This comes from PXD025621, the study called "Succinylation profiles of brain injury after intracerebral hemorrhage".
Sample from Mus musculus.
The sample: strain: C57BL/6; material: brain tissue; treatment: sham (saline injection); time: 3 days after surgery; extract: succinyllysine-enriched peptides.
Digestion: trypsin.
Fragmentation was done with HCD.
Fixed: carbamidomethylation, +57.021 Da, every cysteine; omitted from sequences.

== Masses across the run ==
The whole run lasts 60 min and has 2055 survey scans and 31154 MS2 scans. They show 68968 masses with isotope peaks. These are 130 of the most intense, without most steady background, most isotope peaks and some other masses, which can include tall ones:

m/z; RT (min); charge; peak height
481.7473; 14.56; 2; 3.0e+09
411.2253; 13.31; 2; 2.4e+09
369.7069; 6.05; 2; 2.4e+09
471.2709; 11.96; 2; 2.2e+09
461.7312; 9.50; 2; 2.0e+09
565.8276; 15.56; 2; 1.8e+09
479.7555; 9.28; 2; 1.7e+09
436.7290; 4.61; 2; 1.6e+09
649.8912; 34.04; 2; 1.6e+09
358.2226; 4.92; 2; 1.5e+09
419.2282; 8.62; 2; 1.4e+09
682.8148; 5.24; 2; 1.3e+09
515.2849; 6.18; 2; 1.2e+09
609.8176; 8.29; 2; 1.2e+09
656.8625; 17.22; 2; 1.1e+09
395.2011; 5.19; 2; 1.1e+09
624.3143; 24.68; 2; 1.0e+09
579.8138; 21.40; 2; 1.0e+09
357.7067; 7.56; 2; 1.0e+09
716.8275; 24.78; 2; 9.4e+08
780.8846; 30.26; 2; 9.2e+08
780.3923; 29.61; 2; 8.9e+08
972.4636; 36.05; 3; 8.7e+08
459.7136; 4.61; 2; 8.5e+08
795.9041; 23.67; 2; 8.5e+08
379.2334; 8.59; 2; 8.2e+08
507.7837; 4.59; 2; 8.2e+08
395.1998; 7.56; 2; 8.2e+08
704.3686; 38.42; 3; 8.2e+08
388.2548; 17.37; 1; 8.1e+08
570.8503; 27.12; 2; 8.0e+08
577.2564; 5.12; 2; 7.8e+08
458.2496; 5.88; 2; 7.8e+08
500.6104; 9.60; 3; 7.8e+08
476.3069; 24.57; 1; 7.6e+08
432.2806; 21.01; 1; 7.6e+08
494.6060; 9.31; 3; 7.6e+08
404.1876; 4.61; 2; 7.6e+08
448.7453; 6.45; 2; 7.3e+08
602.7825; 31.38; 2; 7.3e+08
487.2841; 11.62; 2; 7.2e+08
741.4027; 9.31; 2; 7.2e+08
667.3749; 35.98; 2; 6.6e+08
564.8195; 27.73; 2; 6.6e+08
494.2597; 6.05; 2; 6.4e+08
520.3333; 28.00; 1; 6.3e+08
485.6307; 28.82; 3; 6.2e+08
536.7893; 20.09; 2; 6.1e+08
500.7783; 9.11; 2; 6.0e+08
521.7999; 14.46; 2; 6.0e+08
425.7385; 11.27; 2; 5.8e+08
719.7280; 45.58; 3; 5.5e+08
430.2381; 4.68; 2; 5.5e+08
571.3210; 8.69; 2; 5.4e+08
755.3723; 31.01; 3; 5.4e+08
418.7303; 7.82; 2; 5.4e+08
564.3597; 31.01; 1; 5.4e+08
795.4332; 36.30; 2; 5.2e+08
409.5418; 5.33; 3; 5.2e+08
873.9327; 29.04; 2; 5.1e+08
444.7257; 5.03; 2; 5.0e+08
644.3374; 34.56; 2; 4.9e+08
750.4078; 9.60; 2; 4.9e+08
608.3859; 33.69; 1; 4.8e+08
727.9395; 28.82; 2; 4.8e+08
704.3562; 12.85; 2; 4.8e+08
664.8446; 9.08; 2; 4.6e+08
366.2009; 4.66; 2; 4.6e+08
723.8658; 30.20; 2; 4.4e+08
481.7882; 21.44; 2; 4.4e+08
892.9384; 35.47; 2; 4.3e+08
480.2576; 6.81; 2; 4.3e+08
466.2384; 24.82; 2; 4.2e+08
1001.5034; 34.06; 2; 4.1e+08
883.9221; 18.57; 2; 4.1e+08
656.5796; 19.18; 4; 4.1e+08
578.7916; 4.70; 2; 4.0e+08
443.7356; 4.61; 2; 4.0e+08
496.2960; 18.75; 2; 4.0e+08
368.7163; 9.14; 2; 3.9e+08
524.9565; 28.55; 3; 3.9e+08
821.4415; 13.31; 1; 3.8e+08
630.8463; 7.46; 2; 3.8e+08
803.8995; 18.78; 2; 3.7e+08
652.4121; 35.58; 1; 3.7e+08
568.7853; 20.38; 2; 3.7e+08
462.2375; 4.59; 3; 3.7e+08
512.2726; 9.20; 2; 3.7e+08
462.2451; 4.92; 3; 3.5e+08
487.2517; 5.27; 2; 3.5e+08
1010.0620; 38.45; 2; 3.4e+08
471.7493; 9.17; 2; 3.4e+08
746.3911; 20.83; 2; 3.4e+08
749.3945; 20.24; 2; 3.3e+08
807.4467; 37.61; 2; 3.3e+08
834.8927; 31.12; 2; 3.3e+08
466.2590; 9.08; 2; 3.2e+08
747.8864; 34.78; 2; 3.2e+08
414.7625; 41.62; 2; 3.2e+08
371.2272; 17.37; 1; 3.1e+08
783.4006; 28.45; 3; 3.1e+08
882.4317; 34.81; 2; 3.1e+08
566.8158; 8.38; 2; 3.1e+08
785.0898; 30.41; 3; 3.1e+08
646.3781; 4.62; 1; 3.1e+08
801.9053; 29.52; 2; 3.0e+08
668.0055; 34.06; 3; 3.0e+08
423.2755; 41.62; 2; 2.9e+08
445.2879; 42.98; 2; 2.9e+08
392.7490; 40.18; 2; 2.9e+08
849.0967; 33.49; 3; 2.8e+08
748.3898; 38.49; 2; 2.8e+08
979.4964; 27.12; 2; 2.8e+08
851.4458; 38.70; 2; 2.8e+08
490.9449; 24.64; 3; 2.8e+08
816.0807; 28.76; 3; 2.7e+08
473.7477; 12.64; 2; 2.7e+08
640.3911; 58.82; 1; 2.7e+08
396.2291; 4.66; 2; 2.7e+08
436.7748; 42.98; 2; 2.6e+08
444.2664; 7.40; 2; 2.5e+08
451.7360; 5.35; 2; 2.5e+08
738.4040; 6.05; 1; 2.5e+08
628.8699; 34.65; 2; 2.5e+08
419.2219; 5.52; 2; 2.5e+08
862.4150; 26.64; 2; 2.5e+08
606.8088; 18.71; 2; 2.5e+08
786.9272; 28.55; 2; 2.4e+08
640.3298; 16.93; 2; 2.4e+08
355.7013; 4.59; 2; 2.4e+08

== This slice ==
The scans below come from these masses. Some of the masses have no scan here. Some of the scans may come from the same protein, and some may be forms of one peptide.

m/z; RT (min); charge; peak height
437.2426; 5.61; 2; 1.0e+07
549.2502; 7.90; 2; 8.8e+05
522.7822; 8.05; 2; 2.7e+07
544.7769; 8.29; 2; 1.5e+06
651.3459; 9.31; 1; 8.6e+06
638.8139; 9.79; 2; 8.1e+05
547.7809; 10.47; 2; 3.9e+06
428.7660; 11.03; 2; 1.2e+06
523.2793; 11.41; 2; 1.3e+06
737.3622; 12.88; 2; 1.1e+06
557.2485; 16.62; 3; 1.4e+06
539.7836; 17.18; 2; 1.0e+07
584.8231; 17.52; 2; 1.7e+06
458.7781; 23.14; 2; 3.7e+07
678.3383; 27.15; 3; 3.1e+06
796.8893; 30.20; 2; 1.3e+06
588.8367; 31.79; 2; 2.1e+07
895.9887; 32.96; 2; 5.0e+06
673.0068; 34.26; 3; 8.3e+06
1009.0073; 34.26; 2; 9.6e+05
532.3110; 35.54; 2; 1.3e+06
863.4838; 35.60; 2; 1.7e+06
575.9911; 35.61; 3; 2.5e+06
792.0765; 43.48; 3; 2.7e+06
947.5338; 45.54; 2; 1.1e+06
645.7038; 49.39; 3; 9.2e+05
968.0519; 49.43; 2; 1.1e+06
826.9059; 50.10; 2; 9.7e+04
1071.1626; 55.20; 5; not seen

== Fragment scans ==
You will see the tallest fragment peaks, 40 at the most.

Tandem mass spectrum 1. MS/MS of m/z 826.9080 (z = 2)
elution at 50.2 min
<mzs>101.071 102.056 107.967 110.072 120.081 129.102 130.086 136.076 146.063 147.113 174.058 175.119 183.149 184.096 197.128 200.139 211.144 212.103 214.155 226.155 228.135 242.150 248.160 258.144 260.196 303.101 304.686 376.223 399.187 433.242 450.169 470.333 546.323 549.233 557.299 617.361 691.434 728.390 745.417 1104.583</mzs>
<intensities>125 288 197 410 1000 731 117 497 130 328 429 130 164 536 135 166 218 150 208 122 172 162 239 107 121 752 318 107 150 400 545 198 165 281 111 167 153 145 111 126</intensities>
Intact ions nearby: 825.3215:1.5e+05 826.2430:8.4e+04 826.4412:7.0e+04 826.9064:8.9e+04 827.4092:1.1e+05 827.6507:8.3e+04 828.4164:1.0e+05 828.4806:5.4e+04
Sequence: (+42.01)-MEFVMK(+100.02)QALGGATK
Conf.: 99%
Protein: Complexin-1 (Cplx1, P63040)
Fragment matches: 147.11 (y1) | 248.16 (y2) | 376.22 (y4) | 433.24 (y5) | 546.32 (y6) | 617.36 (y7) | 745.42 (y8) | 1104.58 (y10) | 174.06 (b1) | 303.10 (b2) | 450.17 (b3) | 549.23 (b4) | 129.10 (y1-H2O) | 130.09 (y1-NH3) | 728.39 (y8-NH3) | 146.06 (a1) | 228.14 (internal-LGG) | 242.15 (internal-ALG) | 101.07 (Imm-Q) | 102.06 (Imm-E) | 120.08 (Imm-F)

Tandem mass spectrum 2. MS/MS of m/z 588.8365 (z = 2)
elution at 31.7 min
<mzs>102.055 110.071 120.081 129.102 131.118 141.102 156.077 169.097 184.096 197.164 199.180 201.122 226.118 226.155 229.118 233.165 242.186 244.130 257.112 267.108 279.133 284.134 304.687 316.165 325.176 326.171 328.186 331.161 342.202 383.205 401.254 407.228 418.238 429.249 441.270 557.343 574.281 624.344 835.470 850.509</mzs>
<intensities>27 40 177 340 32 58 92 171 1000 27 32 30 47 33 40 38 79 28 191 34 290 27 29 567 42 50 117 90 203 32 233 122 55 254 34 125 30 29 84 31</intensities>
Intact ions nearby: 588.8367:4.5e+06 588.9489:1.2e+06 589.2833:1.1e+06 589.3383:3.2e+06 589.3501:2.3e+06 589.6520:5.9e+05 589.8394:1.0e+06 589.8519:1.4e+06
Sequence: LK(+100.02)PAFIKPY
Conf.: 40%
Protein: Trifunctional enzyme subunit beta, mitochondrial (Hadhb, Q99JY0), if the peptide is right
Fragment matches: 279.13 (y2) | 407.23 (y3) | 835.47 (y7) | 418.24 (y7++) | 342.20 (b2) | 325.18 (b2-NH3) | 120.08 (Imm-F)

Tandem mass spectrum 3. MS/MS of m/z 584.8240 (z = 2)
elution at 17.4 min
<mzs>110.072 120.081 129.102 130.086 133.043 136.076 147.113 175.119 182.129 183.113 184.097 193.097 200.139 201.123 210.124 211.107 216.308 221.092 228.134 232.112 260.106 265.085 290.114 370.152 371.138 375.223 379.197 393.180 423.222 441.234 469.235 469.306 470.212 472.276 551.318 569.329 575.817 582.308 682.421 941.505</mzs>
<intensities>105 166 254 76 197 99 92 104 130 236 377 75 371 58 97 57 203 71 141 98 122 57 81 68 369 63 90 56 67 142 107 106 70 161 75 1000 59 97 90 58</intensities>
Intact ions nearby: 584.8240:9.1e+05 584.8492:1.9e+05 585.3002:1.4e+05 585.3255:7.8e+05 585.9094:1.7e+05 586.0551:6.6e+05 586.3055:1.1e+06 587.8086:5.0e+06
Sequence: QVCVIPPK(+100.02)K
Conf.: 90%
Protein: Probable proline--tRNA ligase, mitochondrial (Pars2, Q8CFI5)
Fragment matches: 147.11 (y1) | 375.22 (y2) | 472.28 (y3) | 569.33 (y4) | 682.42 (y5) | 941.51 (y7) | 228.13 (b2) | 129.10 (y1-H2O) | 130.09 (y1-NH3) | 551.32 (y4-H2O) | 210.12 (b2-H2O) | 211.11 (b2-NH3) | 370.15 (b3-H2O) | 371.14 (b3-NH3) | 470.21 (b4-NH3) | 582.31 (b5-H2O) | 200.14 (a2) | 575.82 (p-H2O++) | 232.11 (internal-VC-CO) | 260.11 (internal-VC) | 423.22 (internal-PPK(+100.02)) | 133.04 (Imm-C(cam))

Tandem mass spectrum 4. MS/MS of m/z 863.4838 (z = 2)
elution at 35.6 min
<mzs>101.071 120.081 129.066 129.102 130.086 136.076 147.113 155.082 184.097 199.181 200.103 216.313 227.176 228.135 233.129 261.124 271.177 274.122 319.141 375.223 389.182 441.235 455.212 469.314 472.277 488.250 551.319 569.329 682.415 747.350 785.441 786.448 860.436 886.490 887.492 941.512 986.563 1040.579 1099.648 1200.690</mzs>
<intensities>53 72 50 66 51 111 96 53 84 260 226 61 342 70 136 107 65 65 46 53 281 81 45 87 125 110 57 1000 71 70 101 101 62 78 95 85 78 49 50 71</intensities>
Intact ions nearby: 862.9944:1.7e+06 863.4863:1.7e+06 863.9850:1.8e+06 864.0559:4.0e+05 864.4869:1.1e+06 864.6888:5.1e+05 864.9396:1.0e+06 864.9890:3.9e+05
Against scan 3, the neutral mass is about 557.32 Da heavier. Recurring here: that scan's y1, y2, y3, y4, y5 and y7.
Sequence: LLAPYQVCVIPPK(+100.02)K
Conf.: 99%
Protein: Probable proline--tRNA ligase, mitochondrial (Pars2, Q8CFI5)
Fragment matches: 147.11 (y1) | 375.22 (y2) | 472.28 (y3) | 569.33 (y4) | 682.42 (y5) | 941.51 (y7) | 1040.58 (y8) | 227.18 (b2) | 129.10 (y1-H2O) | 130.09 (y1-NH3) | 551.32 (y4-H2O) | 199.18 (a2) | 228.14 (internal-QV) | 233.13 (internal-PY-CO) | 261.12 (internal-PY) | 389.18 (internal-PYQ) | 488.25 (internal-PYQV) | 747.35 (internal-PYQVCV) | 101.07 (Imm-Q) | 136.08 (Imm-Y)

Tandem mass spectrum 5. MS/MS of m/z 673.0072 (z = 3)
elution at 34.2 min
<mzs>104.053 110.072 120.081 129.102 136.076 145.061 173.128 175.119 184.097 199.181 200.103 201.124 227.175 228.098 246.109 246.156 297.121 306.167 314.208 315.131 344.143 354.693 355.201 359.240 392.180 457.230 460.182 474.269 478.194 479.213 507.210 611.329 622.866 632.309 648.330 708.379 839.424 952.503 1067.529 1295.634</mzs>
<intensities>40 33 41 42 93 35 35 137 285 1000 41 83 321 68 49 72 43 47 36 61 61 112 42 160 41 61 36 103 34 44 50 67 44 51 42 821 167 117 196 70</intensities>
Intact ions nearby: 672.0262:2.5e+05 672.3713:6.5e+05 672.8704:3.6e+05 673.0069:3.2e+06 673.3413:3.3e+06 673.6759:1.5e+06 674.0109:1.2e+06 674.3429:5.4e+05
Sequence: LLSGTSYK(+100.02)DLMPHDLAR
Conf.: 90%
Protein: Trifunctional enzyme subunit beta, mitochondrial (Hadhb, Q99JY0)
Fragment matches: 175.12 (y1) | 246.16 (y2) | 359.24 (y3) | 474.27 (y4) | 611.33 (y5) | 306.17 (y5++) | 708.38 (y6) | 354.69 (y6++) | 839.42 (y7) | 952.50 (y8) | 1067.53 (y9) | 1295.63 (y10) | 648.33 (y10++) | 227.18 (b2) | 314.21 (b3) | 199.18 (a2) | 145.06 (internal-SG) | 173.13 (internal-LS-CO) | 201.12 (internal-LS) | 228.10 (internal-SGT-H2O) | 246.11 (internal-SGT) | 344.14 (internal-K(+100.02)D) | 392.18 (internal-YK(+100.02)) | 457.23 (internal-K(+100.02)DL) | 479.21 (internal-SYK(+100.02)) | 507.21 (internal-YK(+100.02)D) | 104.05 (Imm-M) | 110.07 (Imm-H) | 136.08 (Imm-Y)

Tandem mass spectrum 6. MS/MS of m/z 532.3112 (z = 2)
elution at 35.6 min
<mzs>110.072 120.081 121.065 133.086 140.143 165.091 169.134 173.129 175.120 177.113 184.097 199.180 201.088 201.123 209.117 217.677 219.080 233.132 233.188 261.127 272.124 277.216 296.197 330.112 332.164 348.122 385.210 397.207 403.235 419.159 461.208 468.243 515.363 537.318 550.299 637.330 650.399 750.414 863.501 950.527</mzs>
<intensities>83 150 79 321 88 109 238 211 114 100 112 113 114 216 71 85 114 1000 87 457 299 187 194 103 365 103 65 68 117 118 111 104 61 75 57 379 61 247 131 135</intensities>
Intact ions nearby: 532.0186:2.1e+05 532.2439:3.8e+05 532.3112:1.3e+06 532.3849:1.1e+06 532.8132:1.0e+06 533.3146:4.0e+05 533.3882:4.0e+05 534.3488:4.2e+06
Sequence: LSLLSK(+100.02)FR
Conf.: 98%
Protein: Trifunctional enzyme subunit beta, mitochondrial (Hadhb, Q99JY0) (or a close relative)
Fragment matches: 175.12 (y1) | 550.30 (y3) | 637.33 (y4) | 750.41 (y5) | 863.50 (y6) | 950.53 (y7) | 201.12 (b2) | 296.20 (b3-H2O) | 173.13 (a2) | 120.08 (Imm-F)

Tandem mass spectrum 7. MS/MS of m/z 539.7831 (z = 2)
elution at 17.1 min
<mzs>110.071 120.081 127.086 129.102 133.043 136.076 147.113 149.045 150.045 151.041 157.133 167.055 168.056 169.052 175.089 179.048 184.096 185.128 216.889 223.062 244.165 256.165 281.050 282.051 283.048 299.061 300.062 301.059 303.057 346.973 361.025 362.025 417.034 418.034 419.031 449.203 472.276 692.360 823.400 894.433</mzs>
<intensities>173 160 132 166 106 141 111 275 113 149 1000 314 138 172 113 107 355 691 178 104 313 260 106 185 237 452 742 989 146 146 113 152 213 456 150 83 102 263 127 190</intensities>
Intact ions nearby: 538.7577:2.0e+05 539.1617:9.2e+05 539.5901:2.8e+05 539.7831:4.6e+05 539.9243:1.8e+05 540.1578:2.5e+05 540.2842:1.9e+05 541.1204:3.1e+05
Sequence: ALAMGYK(+100.02)PK
Conf.: 99%
Protein: Trifunctional enzyme subunit beta, mitochondrial (Hadhb, Q99JY0)
Fragment matches: 147.11 (y1) | 244.17 (y2) | 472.28 (y3) | 692.36 (y5) | 823.40 (y6) | 894.43 (y7) | 185.13 (b2) | 256.17 (b3) | 129.10 (y1-H2O) | 157.13 (a2) | 449.20 (internal-GYK(+100.02)) | 136.08 (Imm-Y)

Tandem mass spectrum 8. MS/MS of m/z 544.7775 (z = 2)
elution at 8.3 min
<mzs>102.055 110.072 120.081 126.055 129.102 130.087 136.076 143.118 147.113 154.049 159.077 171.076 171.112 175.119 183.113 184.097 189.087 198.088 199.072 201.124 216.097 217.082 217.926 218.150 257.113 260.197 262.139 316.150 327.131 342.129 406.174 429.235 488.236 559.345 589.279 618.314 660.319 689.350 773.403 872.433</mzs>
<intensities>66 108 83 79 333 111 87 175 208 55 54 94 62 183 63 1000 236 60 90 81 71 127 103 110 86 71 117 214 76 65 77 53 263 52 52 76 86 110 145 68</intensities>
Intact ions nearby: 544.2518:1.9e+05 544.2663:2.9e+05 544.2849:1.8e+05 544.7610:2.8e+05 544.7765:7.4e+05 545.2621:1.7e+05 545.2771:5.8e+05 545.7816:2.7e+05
Sequence: SK(+100.02)LATPEDK
Conf.: 99%
Protein: Septin-5 (Septin5, Q9Z2Q6)
Fragment matches: 147.11 (y1) | 262.14 (y2) | 488.24 (y4) | 589.28 (y5) | 660.32 (y6) | 773.40 (y7) | 316.15 (b2) | 429.24 (b3) | 129.10 (y1-H2O) | 130.09 (y1-NH3) | 342.13 (internal-PED) | 102.06 (Imm-E)

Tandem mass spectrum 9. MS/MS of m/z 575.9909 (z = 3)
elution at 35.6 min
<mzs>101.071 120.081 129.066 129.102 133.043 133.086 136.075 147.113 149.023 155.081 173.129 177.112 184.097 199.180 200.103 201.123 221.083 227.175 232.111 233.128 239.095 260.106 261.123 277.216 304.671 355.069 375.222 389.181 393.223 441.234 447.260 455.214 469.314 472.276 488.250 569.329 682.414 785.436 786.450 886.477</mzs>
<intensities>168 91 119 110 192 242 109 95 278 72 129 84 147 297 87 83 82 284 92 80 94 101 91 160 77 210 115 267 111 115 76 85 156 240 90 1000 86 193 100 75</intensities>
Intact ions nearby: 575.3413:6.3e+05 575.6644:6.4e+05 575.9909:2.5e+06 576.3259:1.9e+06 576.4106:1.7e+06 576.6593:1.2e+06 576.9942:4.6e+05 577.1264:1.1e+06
The same neutral mass as scan 4, at another charge and at about the same time. Shared peaks include scan 4's b2, y1, y2, y3, y4 and y5.
Sequence: LLAPYQVCVIPPK(+100.02)K
Conf.: 90%
Protein: Probable proline--tRNA ligase, mitochondrial (Pars2, Q8CFI5)
Fragment matches: 147.11 (y1) | 375.22 (y2) | 472.28 (y3) | 569.33 (y4) | 682.41 (y5) | 227.18 (b2) | 129.10 (y1-H2O) | 199.18 (a2) | 389.18 (internal-PYQ) | 488.25 (internal-PYQV) | 101.07 (Imm-Q) | 133.04 (Imm-C(cam)) | 136.08 (Imm-Y)

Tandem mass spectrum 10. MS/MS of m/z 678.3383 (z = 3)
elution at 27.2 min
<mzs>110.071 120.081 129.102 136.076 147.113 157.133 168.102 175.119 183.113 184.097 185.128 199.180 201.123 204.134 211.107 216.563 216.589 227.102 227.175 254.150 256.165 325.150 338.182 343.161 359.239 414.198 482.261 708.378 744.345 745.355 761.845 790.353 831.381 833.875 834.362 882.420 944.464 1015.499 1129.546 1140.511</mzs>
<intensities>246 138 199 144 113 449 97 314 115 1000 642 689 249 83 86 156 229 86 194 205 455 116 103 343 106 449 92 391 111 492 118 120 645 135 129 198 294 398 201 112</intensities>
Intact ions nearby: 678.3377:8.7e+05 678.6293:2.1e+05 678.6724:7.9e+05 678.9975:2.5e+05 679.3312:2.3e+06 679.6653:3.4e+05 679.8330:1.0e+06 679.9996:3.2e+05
Sequence: LLSGTSYK(+100.02)DLM(+15.99)PHDLAR
Conf.: 40%
Protein: Trifunctional enzyme subunit beta, mitochondrial (Hadhb, Q99JY0), if the peptide is right
Fragment matches: 175.12 (y1) | 359.24 (y3) | 708.38 (y6) | 227.18 (b2) | 199.18 (a2) | 110.07 (Imm-H) | 136.08 (Imm-Y)

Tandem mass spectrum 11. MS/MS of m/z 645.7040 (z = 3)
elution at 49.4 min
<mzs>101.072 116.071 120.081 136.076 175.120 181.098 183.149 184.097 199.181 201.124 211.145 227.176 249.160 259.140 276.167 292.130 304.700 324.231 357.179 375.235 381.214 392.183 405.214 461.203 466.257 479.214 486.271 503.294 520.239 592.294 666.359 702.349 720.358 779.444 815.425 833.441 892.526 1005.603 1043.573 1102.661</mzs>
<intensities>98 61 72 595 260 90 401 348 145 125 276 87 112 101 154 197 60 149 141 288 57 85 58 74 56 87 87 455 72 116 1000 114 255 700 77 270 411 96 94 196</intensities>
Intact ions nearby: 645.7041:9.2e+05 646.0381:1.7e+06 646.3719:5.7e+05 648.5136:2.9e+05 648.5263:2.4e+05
Sequence: LSYK(+100.02)QLPLLLYQVTR
Conf.: 99%
Protein: Probable proline--tRNA ligase, mitochondrial (Pars2, Q8CFI5)
Fragment matches: 175.12 (y1) | 276.17 (y2) | 375.24 (y3) | 503.29 (y4) | 666.36 (y5) | 779.44 (y6) | 892.53 (y7) | 1005.60 (y8) | 1102.66 (y9) | 201.12 (b2) | 592.29 (b4) | 720.36 (b5) | 833.44 (b6) | 1043.57 (b8) | 259.14 (y2-NH3) | 486.27 (y4-NH3) | 381.21 (y6-H2O++) | 702.35 (b5-H2O) | 815.43 (b6-H2O) | 183.15 (internal-LP-CO) | 199.18 (internal-LL-CO) | 211.15 (internal-LP) | 227.18 (internal-LL) | 292.13 (internal-YQ) | 324.23 (internal-LPL) | 357.18 (internal-K(+100.02)Q) | 392.18 (internal-YK(+100.02)) | 405.21 (internal-LYQ) | 461.20 (internal-SYK(+100.02)-H2O) | 479.21 (internal-SYK(+100.02)) | 520.24 (internal-YK(+100.02)Q) | 101.07 (Imm-Q) | 136.08 (Imm-Y)

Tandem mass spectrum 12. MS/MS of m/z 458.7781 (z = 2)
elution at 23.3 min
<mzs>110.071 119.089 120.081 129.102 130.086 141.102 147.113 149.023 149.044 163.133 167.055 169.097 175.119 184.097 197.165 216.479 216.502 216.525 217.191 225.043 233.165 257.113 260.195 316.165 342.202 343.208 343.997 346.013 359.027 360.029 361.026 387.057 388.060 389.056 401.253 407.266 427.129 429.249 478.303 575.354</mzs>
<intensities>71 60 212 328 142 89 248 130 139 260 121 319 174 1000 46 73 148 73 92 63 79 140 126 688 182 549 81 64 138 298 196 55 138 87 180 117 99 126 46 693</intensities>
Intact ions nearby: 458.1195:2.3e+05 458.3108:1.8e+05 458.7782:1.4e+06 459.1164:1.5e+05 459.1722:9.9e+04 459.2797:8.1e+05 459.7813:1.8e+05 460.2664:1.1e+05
Sequence: LK(+100.02)PAFIK
Conf.: 90%
Protein: Trifunctional enzyme subunit beta, mitochondrial (Hadhb, Q99JY0)
Fragment matches: 147.11 (y1) | 260.20 (y2) | 407.27 (y3) | 478.30 (y4) | 575.35 (y5) | 342.20 (b2) | 129.10 (y1-H2O) | 130.09 (y1-NH3) | 316.17 (internal-PAF) | 429.25 (internal-PAFI) | 120.08 (Imm-F)

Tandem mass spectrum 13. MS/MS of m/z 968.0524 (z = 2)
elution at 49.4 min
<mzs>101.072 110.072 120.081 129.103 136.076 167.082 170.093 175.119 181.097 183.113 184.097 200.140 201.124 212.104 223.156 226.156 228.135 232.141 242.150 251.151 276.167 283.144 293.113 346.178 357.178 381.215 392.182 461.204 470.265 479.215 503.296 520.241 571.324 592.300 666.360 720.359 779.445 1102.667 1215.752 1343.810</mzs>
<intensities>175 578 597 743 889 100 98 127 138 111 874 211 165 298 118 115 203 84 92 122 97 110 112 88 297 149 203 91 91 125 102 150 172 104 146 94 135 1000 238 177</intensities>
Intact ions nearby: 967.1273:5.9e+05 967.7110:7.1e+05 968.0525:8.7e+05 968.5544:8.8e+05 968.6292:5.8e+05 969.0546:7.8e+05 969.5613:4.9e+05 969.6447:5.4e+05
The same neutral mass as scan 11, in a different charge state and at about the same time. Shared peaks include that scan's b4, b5, y1, y2, y4, y5, y6 and y9.
Sequence: LSYK(+100.02)QLPLLLYQVTR
Conf.: 99%
Protein: Probable proline--tRNA ligase, mitochondrial (Pars2, Q8CFI5)
Fragment matches: 175.12 (y1) | 276.17 (y2) | 503.30 (y4) | 666.36 (y5) | 779.45 (y6) | 1102.67 (y9) | 1215.75 (y10) | 1343.81 (y11) | 201.12 (b2) | 592.30 (b4) | 720.36 (b5) | 183.11 (b2-H2O) | 346.18 (b3-H2O) | 461.20 (internal-SYK(+100.02)-H2O) | 470.27 (internal-K(+100.02)QL) | 479.22 (internal-SYK(+100.02)) | 520.24 (internal-YK(+100.02)Q) | 101.07 (Imm-Q) | 136.08 (Imm-Y)

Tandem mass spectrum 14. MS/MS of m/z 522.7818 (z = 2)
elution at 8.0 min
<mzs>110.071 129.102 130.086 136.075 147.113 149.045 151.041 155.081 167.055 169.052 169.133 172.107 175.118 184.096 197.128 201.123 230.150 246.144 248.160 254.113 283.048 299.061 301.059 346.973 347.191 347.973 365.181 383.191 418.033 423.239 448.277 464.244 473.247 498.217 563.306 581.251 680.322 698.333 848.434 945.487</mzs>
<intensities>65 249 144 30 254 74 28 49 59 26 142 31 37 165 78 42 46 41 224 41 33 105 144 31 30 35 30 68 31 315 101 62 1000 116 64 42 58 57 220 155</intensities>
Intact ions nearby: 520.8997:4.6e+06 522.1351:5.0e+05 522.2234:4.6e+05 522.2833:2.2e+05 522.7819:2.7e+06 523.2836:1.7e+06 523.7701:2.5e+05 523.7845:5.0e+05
Sequence: VPGK(+100.02)DTVTK
Conf.: 99%
Protein: Trifunctional enzyme subunit beta, mitochondrial (Hadhb, Q99JY0)
Fragment matches: 147.11 (y1) | 248.16 (y2) | 448.28 (y4) | 563.31 (y5) | 848.43 (y7) | 945.49 (y8) | 473.25 (y8++) | 197.13 (b2) | 698.33 (b6) | 129.10 (y1-H2O) | 130.09 (y1-NH3) | 230.15 (y2-H2O) | 680.32 (b6-H2O) | 169.13 (a2) | 155.08 (internal-PG) | 201.12 (internal-TV) | 383.19 (internal-PGK(+100.02)) | 498.22 (internal-PGK(+100.02)D)

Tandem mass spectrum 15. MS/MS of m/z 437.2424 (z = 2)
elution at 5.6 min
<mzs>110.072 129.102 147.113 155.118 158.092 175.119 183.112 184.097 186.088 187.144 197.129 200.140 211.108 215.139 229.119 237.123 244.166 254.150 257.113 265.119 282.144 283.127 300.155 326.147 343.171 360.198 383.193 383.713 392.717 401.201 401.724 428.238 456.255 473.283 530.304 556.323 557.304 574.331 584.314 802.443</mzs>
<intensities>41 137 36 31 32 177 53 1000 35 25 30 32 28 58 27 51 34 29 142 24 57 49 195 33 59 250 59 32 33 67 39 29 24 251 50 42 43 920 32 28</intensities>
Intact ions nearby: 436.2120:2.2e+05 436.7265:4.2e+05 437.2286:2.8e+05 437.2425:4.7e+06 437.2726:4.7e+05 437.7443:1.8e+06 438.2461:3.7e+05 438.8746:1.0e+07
Sequence: AK(+100.02)TLGQR
Conf.: 99%
Protein: Trifunctional enzyme subunit beta, mitochondrial (Hadhb, Q99JY0)
Fragment matches: 175.12 (y1) | 360.20 (y3) | 473.28 (y4) | 574.33 (y5) | 802.44 (y6) | 401.72 (y6++) | 300.16 (b2) | 401.20 (b3) | 158.09 (y1-NH3) | 343.17 (y3-NH3) | 456.26 (y4-NH3) | 556.32 (y5-H2O) | 557.30 (y5-NH3) | 392.72 (y6-H2O++) | 282.14 (b2-H2O) | 283.13 (b2-NH3) | 383.19 (b3-H2O) | 428.24 (p-H2O++) | 186.09 (internal-GQ) | 187.14 (internal-TL-CO) | 197.13 (internal-TL-H2O) | 215.14 (internal-TL)

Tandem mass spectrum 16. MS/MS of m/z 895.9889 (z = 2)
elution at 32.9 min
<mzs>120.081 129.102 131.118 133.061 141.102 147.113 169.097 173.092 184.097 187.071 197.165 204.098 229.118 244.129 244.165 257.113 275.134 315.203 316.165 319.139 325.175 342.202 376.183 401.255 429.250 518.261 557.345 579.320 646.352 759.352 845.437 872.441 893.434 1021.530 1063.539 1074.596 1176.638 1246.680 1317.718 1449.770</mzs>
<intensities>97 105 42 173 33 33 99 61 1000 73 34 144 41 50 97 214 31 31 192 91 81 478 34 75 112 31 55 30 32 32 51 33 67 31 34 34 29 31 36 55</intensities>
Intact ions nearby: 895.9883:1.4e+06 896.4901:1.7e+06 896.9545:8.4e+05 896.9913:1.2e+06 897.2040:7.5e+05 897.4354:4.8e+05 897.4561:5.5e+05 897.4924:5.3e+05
Sequence: LK(+100.02)PAFIKPYGTVTAAN
Conf.: 40%
Protein: Trifunctional enzyme subunit beta, mitochondrial (Hadhb, Q99JY0), if the peptide is right
Fragment matches: 133.06 (y1) | 204.10 (y2) | 275.13 (y3) | 376.18 (y4) | 893.43 (y9) | 1021.53 (y10) | 1449.77 (y14) | 342.20 (b2) | 187.07 (y2-NH3) | 325.18 (b2-NH3) | 244.13 (internal-TAA) | 316.17 (internal-PAF) | 429.25 (internal-PAFI) | 518.26 (internal-PYGTV) | 557.35 (internal-PAFIK) | 120.08 (Imm-F)

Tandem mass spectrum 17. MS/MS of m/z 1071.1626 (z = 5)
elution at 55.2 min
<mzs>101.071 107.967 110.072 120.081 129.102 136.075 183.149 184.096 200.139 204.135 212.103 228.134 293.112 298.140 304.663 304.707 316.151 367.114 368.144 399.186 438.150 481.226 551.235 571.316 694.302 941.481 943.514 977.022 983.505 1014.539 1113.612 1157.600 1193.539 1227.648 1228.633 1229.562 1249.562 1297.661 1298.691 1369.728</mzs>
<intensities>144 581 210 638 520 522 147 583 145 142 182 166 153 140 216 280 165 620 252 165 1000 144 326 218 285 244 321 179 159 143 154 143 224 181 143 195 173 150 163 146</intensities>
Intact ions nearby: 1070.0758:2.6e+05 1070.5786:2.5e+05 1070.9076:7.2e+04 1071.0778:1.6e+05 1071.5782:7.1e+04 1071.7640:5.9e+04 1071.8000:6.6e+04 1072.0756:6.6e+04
Sequence: unknown

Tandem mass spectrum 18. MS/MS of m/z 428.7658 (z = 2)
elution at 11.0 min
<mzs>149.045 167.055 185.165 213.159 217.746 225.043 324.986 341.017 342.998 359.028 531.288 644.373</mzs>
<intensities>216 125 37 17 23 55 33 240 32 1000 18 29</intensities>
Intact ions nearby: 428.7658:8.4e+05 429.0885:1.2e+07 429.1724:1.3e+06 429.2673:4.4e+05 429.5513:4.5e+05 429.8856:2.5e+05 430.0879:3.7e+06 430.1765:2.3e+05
Sequence: VIIAGK(+100.02)R
Conf.: 40%
Protein: Probable proline--tRNA ligase, mitochondrial (Pars2, Q8CFI5), if the peptide is right
Fragment matches: 531.29 (y4) | 644.37 (y5) | 213.16 (b2) | 185.17 (a2)

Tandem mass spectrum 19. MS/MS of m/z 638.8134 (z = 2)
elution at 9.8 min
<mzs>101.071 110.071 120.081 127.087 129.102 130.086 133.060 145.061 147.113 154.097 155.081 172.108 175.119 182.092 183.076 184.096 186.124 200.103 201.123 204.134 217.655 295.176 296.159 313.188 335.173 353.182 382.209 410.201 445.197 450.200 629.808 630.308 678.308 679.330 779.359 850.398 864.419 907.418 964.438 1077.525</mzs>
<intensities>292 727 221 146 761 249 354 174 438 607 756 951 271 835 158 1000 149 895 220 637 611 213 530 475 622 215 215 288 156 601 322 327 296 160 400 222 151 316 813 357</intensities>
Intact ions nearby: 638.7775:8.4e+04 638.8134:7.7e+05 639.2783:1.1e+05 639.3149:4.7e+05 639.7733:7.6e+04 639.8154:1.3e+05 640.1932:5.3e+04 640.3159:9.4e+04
Sequence: QALGGATK(+100.02)DMGK
Conf.: 99%
Protein: Complexin-1 (Cplx1, P63040) (or a close relative)
Fragment matches: 147.11 (y1) | 204.13 (y2) | 335.17 (y3) | 450.20 (y4) | 678.31 (y5) | 779.36 (y6) | 850.40 (y7) | 907.42 (y8) | 964.44 (y9) | 1077.53 (y10) | 200.10 (b2) | 313.19 (b3) | 129.10 (y1-H2O) | 130.09 (y1-NH3) | 186.12 (y2-H2O) | 182.09 (b2-H2O) | 183.08 (b2-NH3) | 295.18 (b3-H2O) | 296.16 (b3-NH3) | 353.18 (b4-NH3) | 410.20 (b5-NH3) | 101.07 (a1) | 172.11 (a2) | 629.81 (p-H2O++) | 630.31 (p-H2O++ isotope)

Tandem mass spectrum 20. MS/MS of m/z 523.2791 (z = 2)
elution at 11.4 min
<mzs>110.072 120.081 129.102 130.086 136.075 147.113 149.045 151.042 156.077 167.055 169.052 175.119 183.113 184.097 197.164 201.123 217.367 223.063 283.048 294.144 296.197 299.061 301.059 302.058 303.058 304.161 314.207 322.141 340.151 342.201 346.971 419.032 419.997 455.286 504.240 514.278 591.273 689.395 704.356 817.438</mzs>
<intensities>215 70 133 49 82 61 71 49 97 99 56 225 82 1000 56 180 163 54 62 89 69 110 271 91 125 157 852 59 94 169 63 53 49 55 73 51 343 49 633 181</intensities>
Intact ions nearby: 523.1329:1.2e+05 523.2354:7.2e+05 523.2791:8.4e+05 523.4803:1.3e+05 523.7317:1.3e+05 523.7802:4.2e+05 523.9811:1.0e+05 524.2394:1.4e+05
Sequence: K(+100.02)LLSAEER
Conf.: 99%
Protein: Septin-5 (Septin5, Q9Z2Q6)
Fragment matches: 175.12 (y1) | 304.16 (y2) | 504.24 (y4) | 591.27 (y5) | 704.36 (y6) | 817.44 (y7) | 342.20 (b2) | 455.29 (b3) | 201.12 (a1) | 314.21 (a2) | 514.28 (p-H2O++)

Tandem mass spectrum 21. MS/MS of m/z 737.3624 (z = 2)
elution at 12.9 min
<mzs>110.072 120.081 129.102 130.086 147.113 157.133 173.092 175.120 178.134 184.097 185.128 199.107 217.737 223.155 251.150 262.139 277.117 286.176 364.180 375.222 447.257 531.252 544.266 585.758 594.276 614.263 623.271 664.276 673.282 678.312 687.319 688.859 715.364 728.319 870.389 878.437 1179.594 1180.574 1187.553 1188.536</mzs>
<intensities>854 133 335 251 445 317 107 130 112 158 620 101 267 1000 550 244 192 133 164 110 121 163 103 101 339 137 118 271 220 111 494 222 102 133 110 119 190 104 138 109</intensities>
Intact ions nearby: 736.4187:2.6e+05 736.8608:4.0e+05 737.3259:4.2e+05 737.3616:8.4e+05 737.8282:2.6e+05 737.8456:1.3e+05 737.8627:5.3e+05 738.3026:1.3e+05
Sequence: LATPEDK(+100.02)QDIDK at M+1
Conf.: 40%
Protein: Septin-5 (Septin5, Q9Z2Q6), if the peptide is right
Fragment matches: 147.11 (y1) | 262.14 (y2) | 375.22 (y3) | 1187.55 (y9) | 594.28 (y9++) | 185.13 (b2) | 286.18 (b3) | 129.10 (y1-H2O) | 130.09 (y1-NH3) | 585.76 (y9-NH3++) | 157.13 (a2)

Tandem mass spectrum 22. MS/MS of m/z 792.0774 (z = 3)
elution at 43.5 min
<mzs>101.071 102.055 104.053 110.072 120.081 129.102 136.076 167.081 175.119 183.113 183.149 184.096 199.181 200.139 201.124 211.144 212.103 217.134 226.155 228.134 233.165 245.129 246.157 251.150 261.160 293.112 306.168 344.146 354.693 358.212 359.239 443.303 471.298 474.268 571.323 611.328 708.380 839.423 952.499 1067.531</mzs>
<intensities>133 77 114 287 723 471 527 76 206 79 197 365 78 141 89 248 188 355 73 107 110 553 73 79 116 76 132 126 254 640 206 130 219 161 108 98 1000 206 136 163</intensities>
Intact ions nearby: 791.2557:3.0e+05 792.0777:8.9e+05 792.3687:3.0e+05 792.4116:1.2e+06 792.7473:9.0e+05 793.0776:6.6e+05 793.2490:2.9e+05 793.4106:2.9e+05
Against scan 5, this peptide measures about 357.21 Da heavier. Shared peaks include scan 5's y4, y5, y5++, y6, y6++, y7, y8 and y9.
Sequence: IPFLLSGTSYK(+100.02)DLMPHDLAR
Conf.: 99%
Protein: Trifunctional enzyme subunit beta, mitochondrial (Hadhb, Q99JY0)
Fragment matches: 175.12 (y1) | 246.16 (y2) | 359.24 (y3) | 474.27 (y4) | 611.33 (y5) | 306.17 (y5++) | 708.38 (y6) | 354.69 (y6++) | 839.42 (y7) | 952.50 (y8) | 1067.53 (y9) | 211.14 (b2) | 358.21 (b3) | 471.30 (b4) | 183.15 (a2) | 443.30 (a4) | 183.11 (internal-LS-H2O) | 201.12 (internal-LS) | 217.13 (internal-PF-CO) | 233.17 (internal-FL-CO) | 245.13 (internal-PF) | 261.16 (internal-FL) | 344.15 (internal-K(+100.02)D) | 104.05 (Imm-M) | 110.07 (Imm-H) | 120.08 (Imm-F) | 136.08 (Imm-Y)

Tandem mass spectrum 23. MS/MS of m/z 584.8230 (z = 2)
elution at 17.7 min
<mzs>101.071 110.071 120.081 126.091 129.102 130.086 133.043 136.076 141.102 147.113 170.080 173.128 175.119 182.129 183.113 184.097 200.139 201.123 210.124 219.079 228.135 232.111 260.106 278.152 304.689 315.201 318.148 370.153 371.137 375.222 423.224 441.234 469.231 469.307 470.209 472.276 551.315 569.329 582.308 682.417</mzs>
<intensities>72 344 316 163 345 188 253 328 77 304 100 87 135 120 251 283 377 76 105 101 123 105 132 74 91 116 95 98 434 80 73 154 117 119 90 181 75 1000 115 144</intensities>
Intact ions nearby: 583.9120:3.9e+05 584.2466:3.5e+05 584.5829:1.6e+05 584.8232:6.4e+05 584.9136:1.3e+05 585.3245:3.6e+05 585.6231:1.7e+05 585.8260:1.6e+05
The same precursor as scan 3 and at about the same time. The peaks in common include scan 3's b2, y1, y2, y3, y4 and y5.
Sequence: QVCVIPPK(+100.02)K
Conf.: 90%
Protein: Probable proline--tRNA ligase, mitochondrial (Pars2, Q8CFI5)
Fragment matches: 147.11 (y1) | 375.22 (y2) | 472.28 (y3) | 569.33 (y4) | 682.42 (y5) | 228.14 (b2) | 129.10 (y1-H2O) | 130.09 (y1-NH3) | 551.32 (y4-H2O) | 210.12 (b2-H2O) | 370.15 (b3-H2O) | 371.14 (b3-NH3) | 470.21 (b4-NH3) | 582.31 (b5-H2O) | 101.07 (a1) | 200.14 (a2) | 232.11 (internal-VC-CO) | 260.11 (internal-VC) | 423.22 (internal-PPK(+100.02)) | 133.04 (Imm-C(cam))

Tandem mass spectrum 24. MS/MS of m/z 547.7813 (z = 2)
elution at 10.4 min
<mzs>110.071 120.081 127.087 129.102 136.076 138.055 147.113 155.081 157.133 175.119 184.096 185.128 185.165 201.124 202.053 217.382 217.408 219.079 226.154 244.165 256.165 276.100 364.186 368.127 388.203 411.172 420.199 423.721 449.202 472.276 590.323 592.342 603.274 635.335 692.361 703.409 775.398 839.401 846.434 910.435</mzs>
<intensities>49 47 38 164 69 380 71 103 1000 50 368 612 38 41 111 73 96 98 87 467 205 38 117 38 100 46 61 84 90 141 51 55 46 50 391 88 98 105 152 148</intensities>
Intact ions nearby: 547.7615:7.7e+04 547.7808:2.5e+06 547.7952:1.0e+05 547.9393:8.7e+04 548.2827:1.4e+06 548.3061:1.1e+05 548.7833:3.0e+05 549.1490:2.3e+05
Compared with scan 7, this peptide measures about 16.00 Da heavier. Shared peaks include scan 7's b2, b3, y1, y2, y3 and y5. Shifted by that mass: that scan's y6 to 839.40, y7 to 910.44.
Sequence: ALAM(+15.99)GYK(+100.02)PK
Conf.: 99%
Protein: Trifunctional enzyme subunit beta, mitochondrial (Hadhb, Q99JY0)
Fragment matches: 147.11 (y1) | 244.17 (y2) | 472.28 (y3) | 635.34 (y4) | 692.36 (y5) | 839.40 (y6) | 420.20 (y6++) | 910.44 (y7) | 185.13 (b2) | 256.17 (b3) | 129.10 (y1-H2O) | 226.15 (y2-H2O) | 775.40 (y6-CH4SO) | 388.20 (y6-CH4SO++) | 846.43 (y7-CH4SO) | 157.13 (a2) | 219.08 (internal-AM(+15.99)) | 276.10 (internal-AM(+15.99)G) | 368.13 (internal-M(+15.99)GY) | 449.20 (internal-GYK(+100.02)) | 136.08 (Imm-Y)

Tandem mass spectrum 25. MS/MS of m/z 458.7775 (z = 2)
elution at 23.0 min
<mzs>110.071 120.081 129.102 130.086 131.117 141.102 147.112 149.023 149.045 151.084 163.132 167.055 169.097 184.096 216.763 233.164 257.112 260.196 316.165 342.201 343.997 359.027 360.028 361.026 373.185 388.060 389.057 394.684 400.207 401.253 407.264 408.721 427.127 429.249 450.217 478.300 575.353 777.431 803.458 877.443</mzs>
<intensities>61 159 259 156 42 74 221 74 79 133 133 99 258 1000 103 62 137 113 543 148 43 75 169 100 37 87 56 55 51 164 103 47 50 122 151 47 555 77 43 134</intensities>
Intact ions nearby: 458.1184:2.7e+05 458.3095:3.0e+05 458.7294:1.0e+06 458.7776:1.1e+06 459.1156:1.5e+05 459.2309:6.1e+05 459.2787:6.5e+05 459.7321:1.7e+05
The same precursor as scan 12 and at about the same time. Recurring here: scan 12's b2, y1, y2, y3, y4 and y5.
Sequence: LK(+100.02)PAFIK
Conf.: 90%
Protein: Trifunctional enzyme subunit beta, mitochondrial (Hadhb, Q99JY0)
Fragment matches: 147.11 (y1) | 260.20 (y2) | 407.26 (y3) | 478.30 (y4) | 575.35 (y5) | 803.46 (y6) | 342.20 (b2) | 129.10 (y1-H2O) | 130.09 (y1-NH3) | 316.17 (internal-PAF) | 429.25 (internal-PAFI) | 120.08 (Imm-F)

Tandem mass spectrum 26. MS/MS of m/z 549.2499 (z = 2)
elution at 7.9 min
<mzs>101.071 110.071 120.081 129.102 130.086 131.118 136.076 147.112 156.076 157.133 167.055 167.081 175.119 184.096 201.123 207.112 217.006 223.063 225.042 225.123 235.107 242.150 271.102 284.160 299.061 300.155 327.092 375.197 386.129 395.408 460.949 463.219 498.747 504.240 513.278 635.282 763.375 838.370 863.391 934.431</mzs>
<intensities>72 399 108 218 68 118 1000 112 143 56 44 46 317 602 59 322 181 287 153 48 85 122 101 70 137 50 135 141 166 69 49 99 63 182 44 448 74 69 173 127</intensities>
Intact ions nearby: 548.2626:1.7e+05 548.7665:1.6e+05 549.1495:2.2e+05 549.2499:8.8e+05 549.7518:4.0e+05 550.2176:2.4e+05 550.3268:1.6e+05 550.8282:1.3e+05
Sequence: YAK(+100.02)MEAER
Conf.: 99%
Protein: Complexin-1 (Cplx1, P63040)
Fragment matches: 175.12 (y1) | 375.20 (y3) | 504.24 (y4) | 635.28 (y5) | 863.39 (y6) | 934.43 (y7) | 235.11 (b2) | 463.22 (b3) | 207.11 (a2) | 300.16 (internal-AK(+100.02)) | 136.08 (Imm-Y)

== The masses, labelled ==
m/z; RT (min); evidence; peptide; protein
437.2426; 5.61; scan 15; AK(+100.02)TLGQR; Hadhb
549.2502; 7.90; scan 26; YAK(+100.02)MEAER; Cplx1
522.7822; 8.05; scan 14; VPGK(+100.02)DTVTK; Hadhb
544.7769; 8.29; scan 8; SK(+100.02)LATPEDK; Septin5
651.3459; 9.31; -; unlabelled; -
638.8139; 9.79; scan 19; QALGGATK(+100.02)DMGK; Cplx1 (or a close relative)
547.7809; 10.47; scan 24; ALAM(+15.99)GYK(+100.02)PK; Hadhb
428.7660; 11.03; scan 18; VIIAGK(+100.02)R (only a guess); Pars2, if the peptide is right
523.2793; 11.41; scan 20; K(+100.02)LLSAEER; Septin5
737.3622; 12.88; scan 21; LATPEDK(+100.02)QDIDK at M+1 (only a guess); Septin5, if the peptide is right
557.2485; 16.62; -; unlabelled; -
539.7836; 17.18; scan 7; ALAMGYK(+100.02)PK; Hadhb
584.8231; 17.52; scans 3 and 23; QVCVIPPK(+100.02)K; Pars2
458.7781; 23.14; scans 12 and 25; LK(+100.02)PAFIK; Hadhb
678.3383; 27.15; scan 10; LLSGTSYK(+100.02)DLM(+15.99)PHDLAR (only a guess); Hadhb, if the peptide is right
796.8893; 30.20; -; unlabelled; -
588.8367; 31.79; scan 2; LK(+100.02)PAFIKPY (only a guess); Hadhb, if the peptide is right
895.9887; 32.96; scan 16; LK(+100.02)PAFIKPYGTVTAAN (only a guess); Hadhb, if the peptide is right
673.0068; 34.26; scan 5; LLSGTSYK(+100.02)DLMPHDLAR; Hadhb
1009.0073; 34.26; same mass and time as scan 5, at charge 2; LLSGTSYK(+100.02)DLMPHDLAR; Hadhb
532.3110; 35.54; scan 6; LSLLSK(+100.02)FR; Hadhb (or a close relative)
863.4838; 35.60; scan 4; LLAPYQVCVIPPK(+100.02)K; Pars2
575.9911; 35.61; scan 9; LLAPYQVCVIPPK(+100.02)K; Pars2
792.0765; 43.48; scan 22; IPFLLSGTSYK(+100.02)DLMPHDLAR; Hadhb
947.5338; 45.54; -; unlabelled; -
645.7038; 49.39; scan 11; LSYK(+100.02)QLPLLLYQVTR; Pars2
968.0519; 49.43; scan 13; LSYK(+100.02)QLPLLLYQVTR; Pars2
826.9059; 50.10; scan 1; (+42.01)-MEFVMK(+100.02)QALGGATK; Cplx1
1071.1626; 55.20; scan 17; unlabelled; -

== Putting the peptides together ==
- Scans 1, 19 and 26: 3 peptides of Complexin-1 (Cplx1, P63040). These scans cover residues 1-18 and 52-59 of its 134 residues. 1 of the peptides could also come from a close relative.
- Scans 3, 4, 9, 11, 13 and 23: 3 peptides of Probable proline--tRNA ligase, mitochondrial (Pars2, Q8CFI5). These scans cover residues 172-186 and 366-379 of its 475 residues. Scan 18 may belong here too.
- Scans 5, 6, 7, 12, 14, 15, 22, 24 and 25: 7 peptides of Trifunctional enzyme subunit beta, mitochondrial (Hadhb, Q99JY0). These scans cover residues 63-82, 190-204, 270-278, 293-299 and 327-335 of its 475 residues. 1 of the peptides could also come from a close relative. Scans 2, 10 and 16 may belong here too.
- Scans 8 and 20: 2 peptides of Septin-5 (Septin5, Q9Z2Q6). These scans cover residues 9-17 and 74-81 of its 369 residues. Scan 21 may belong here too.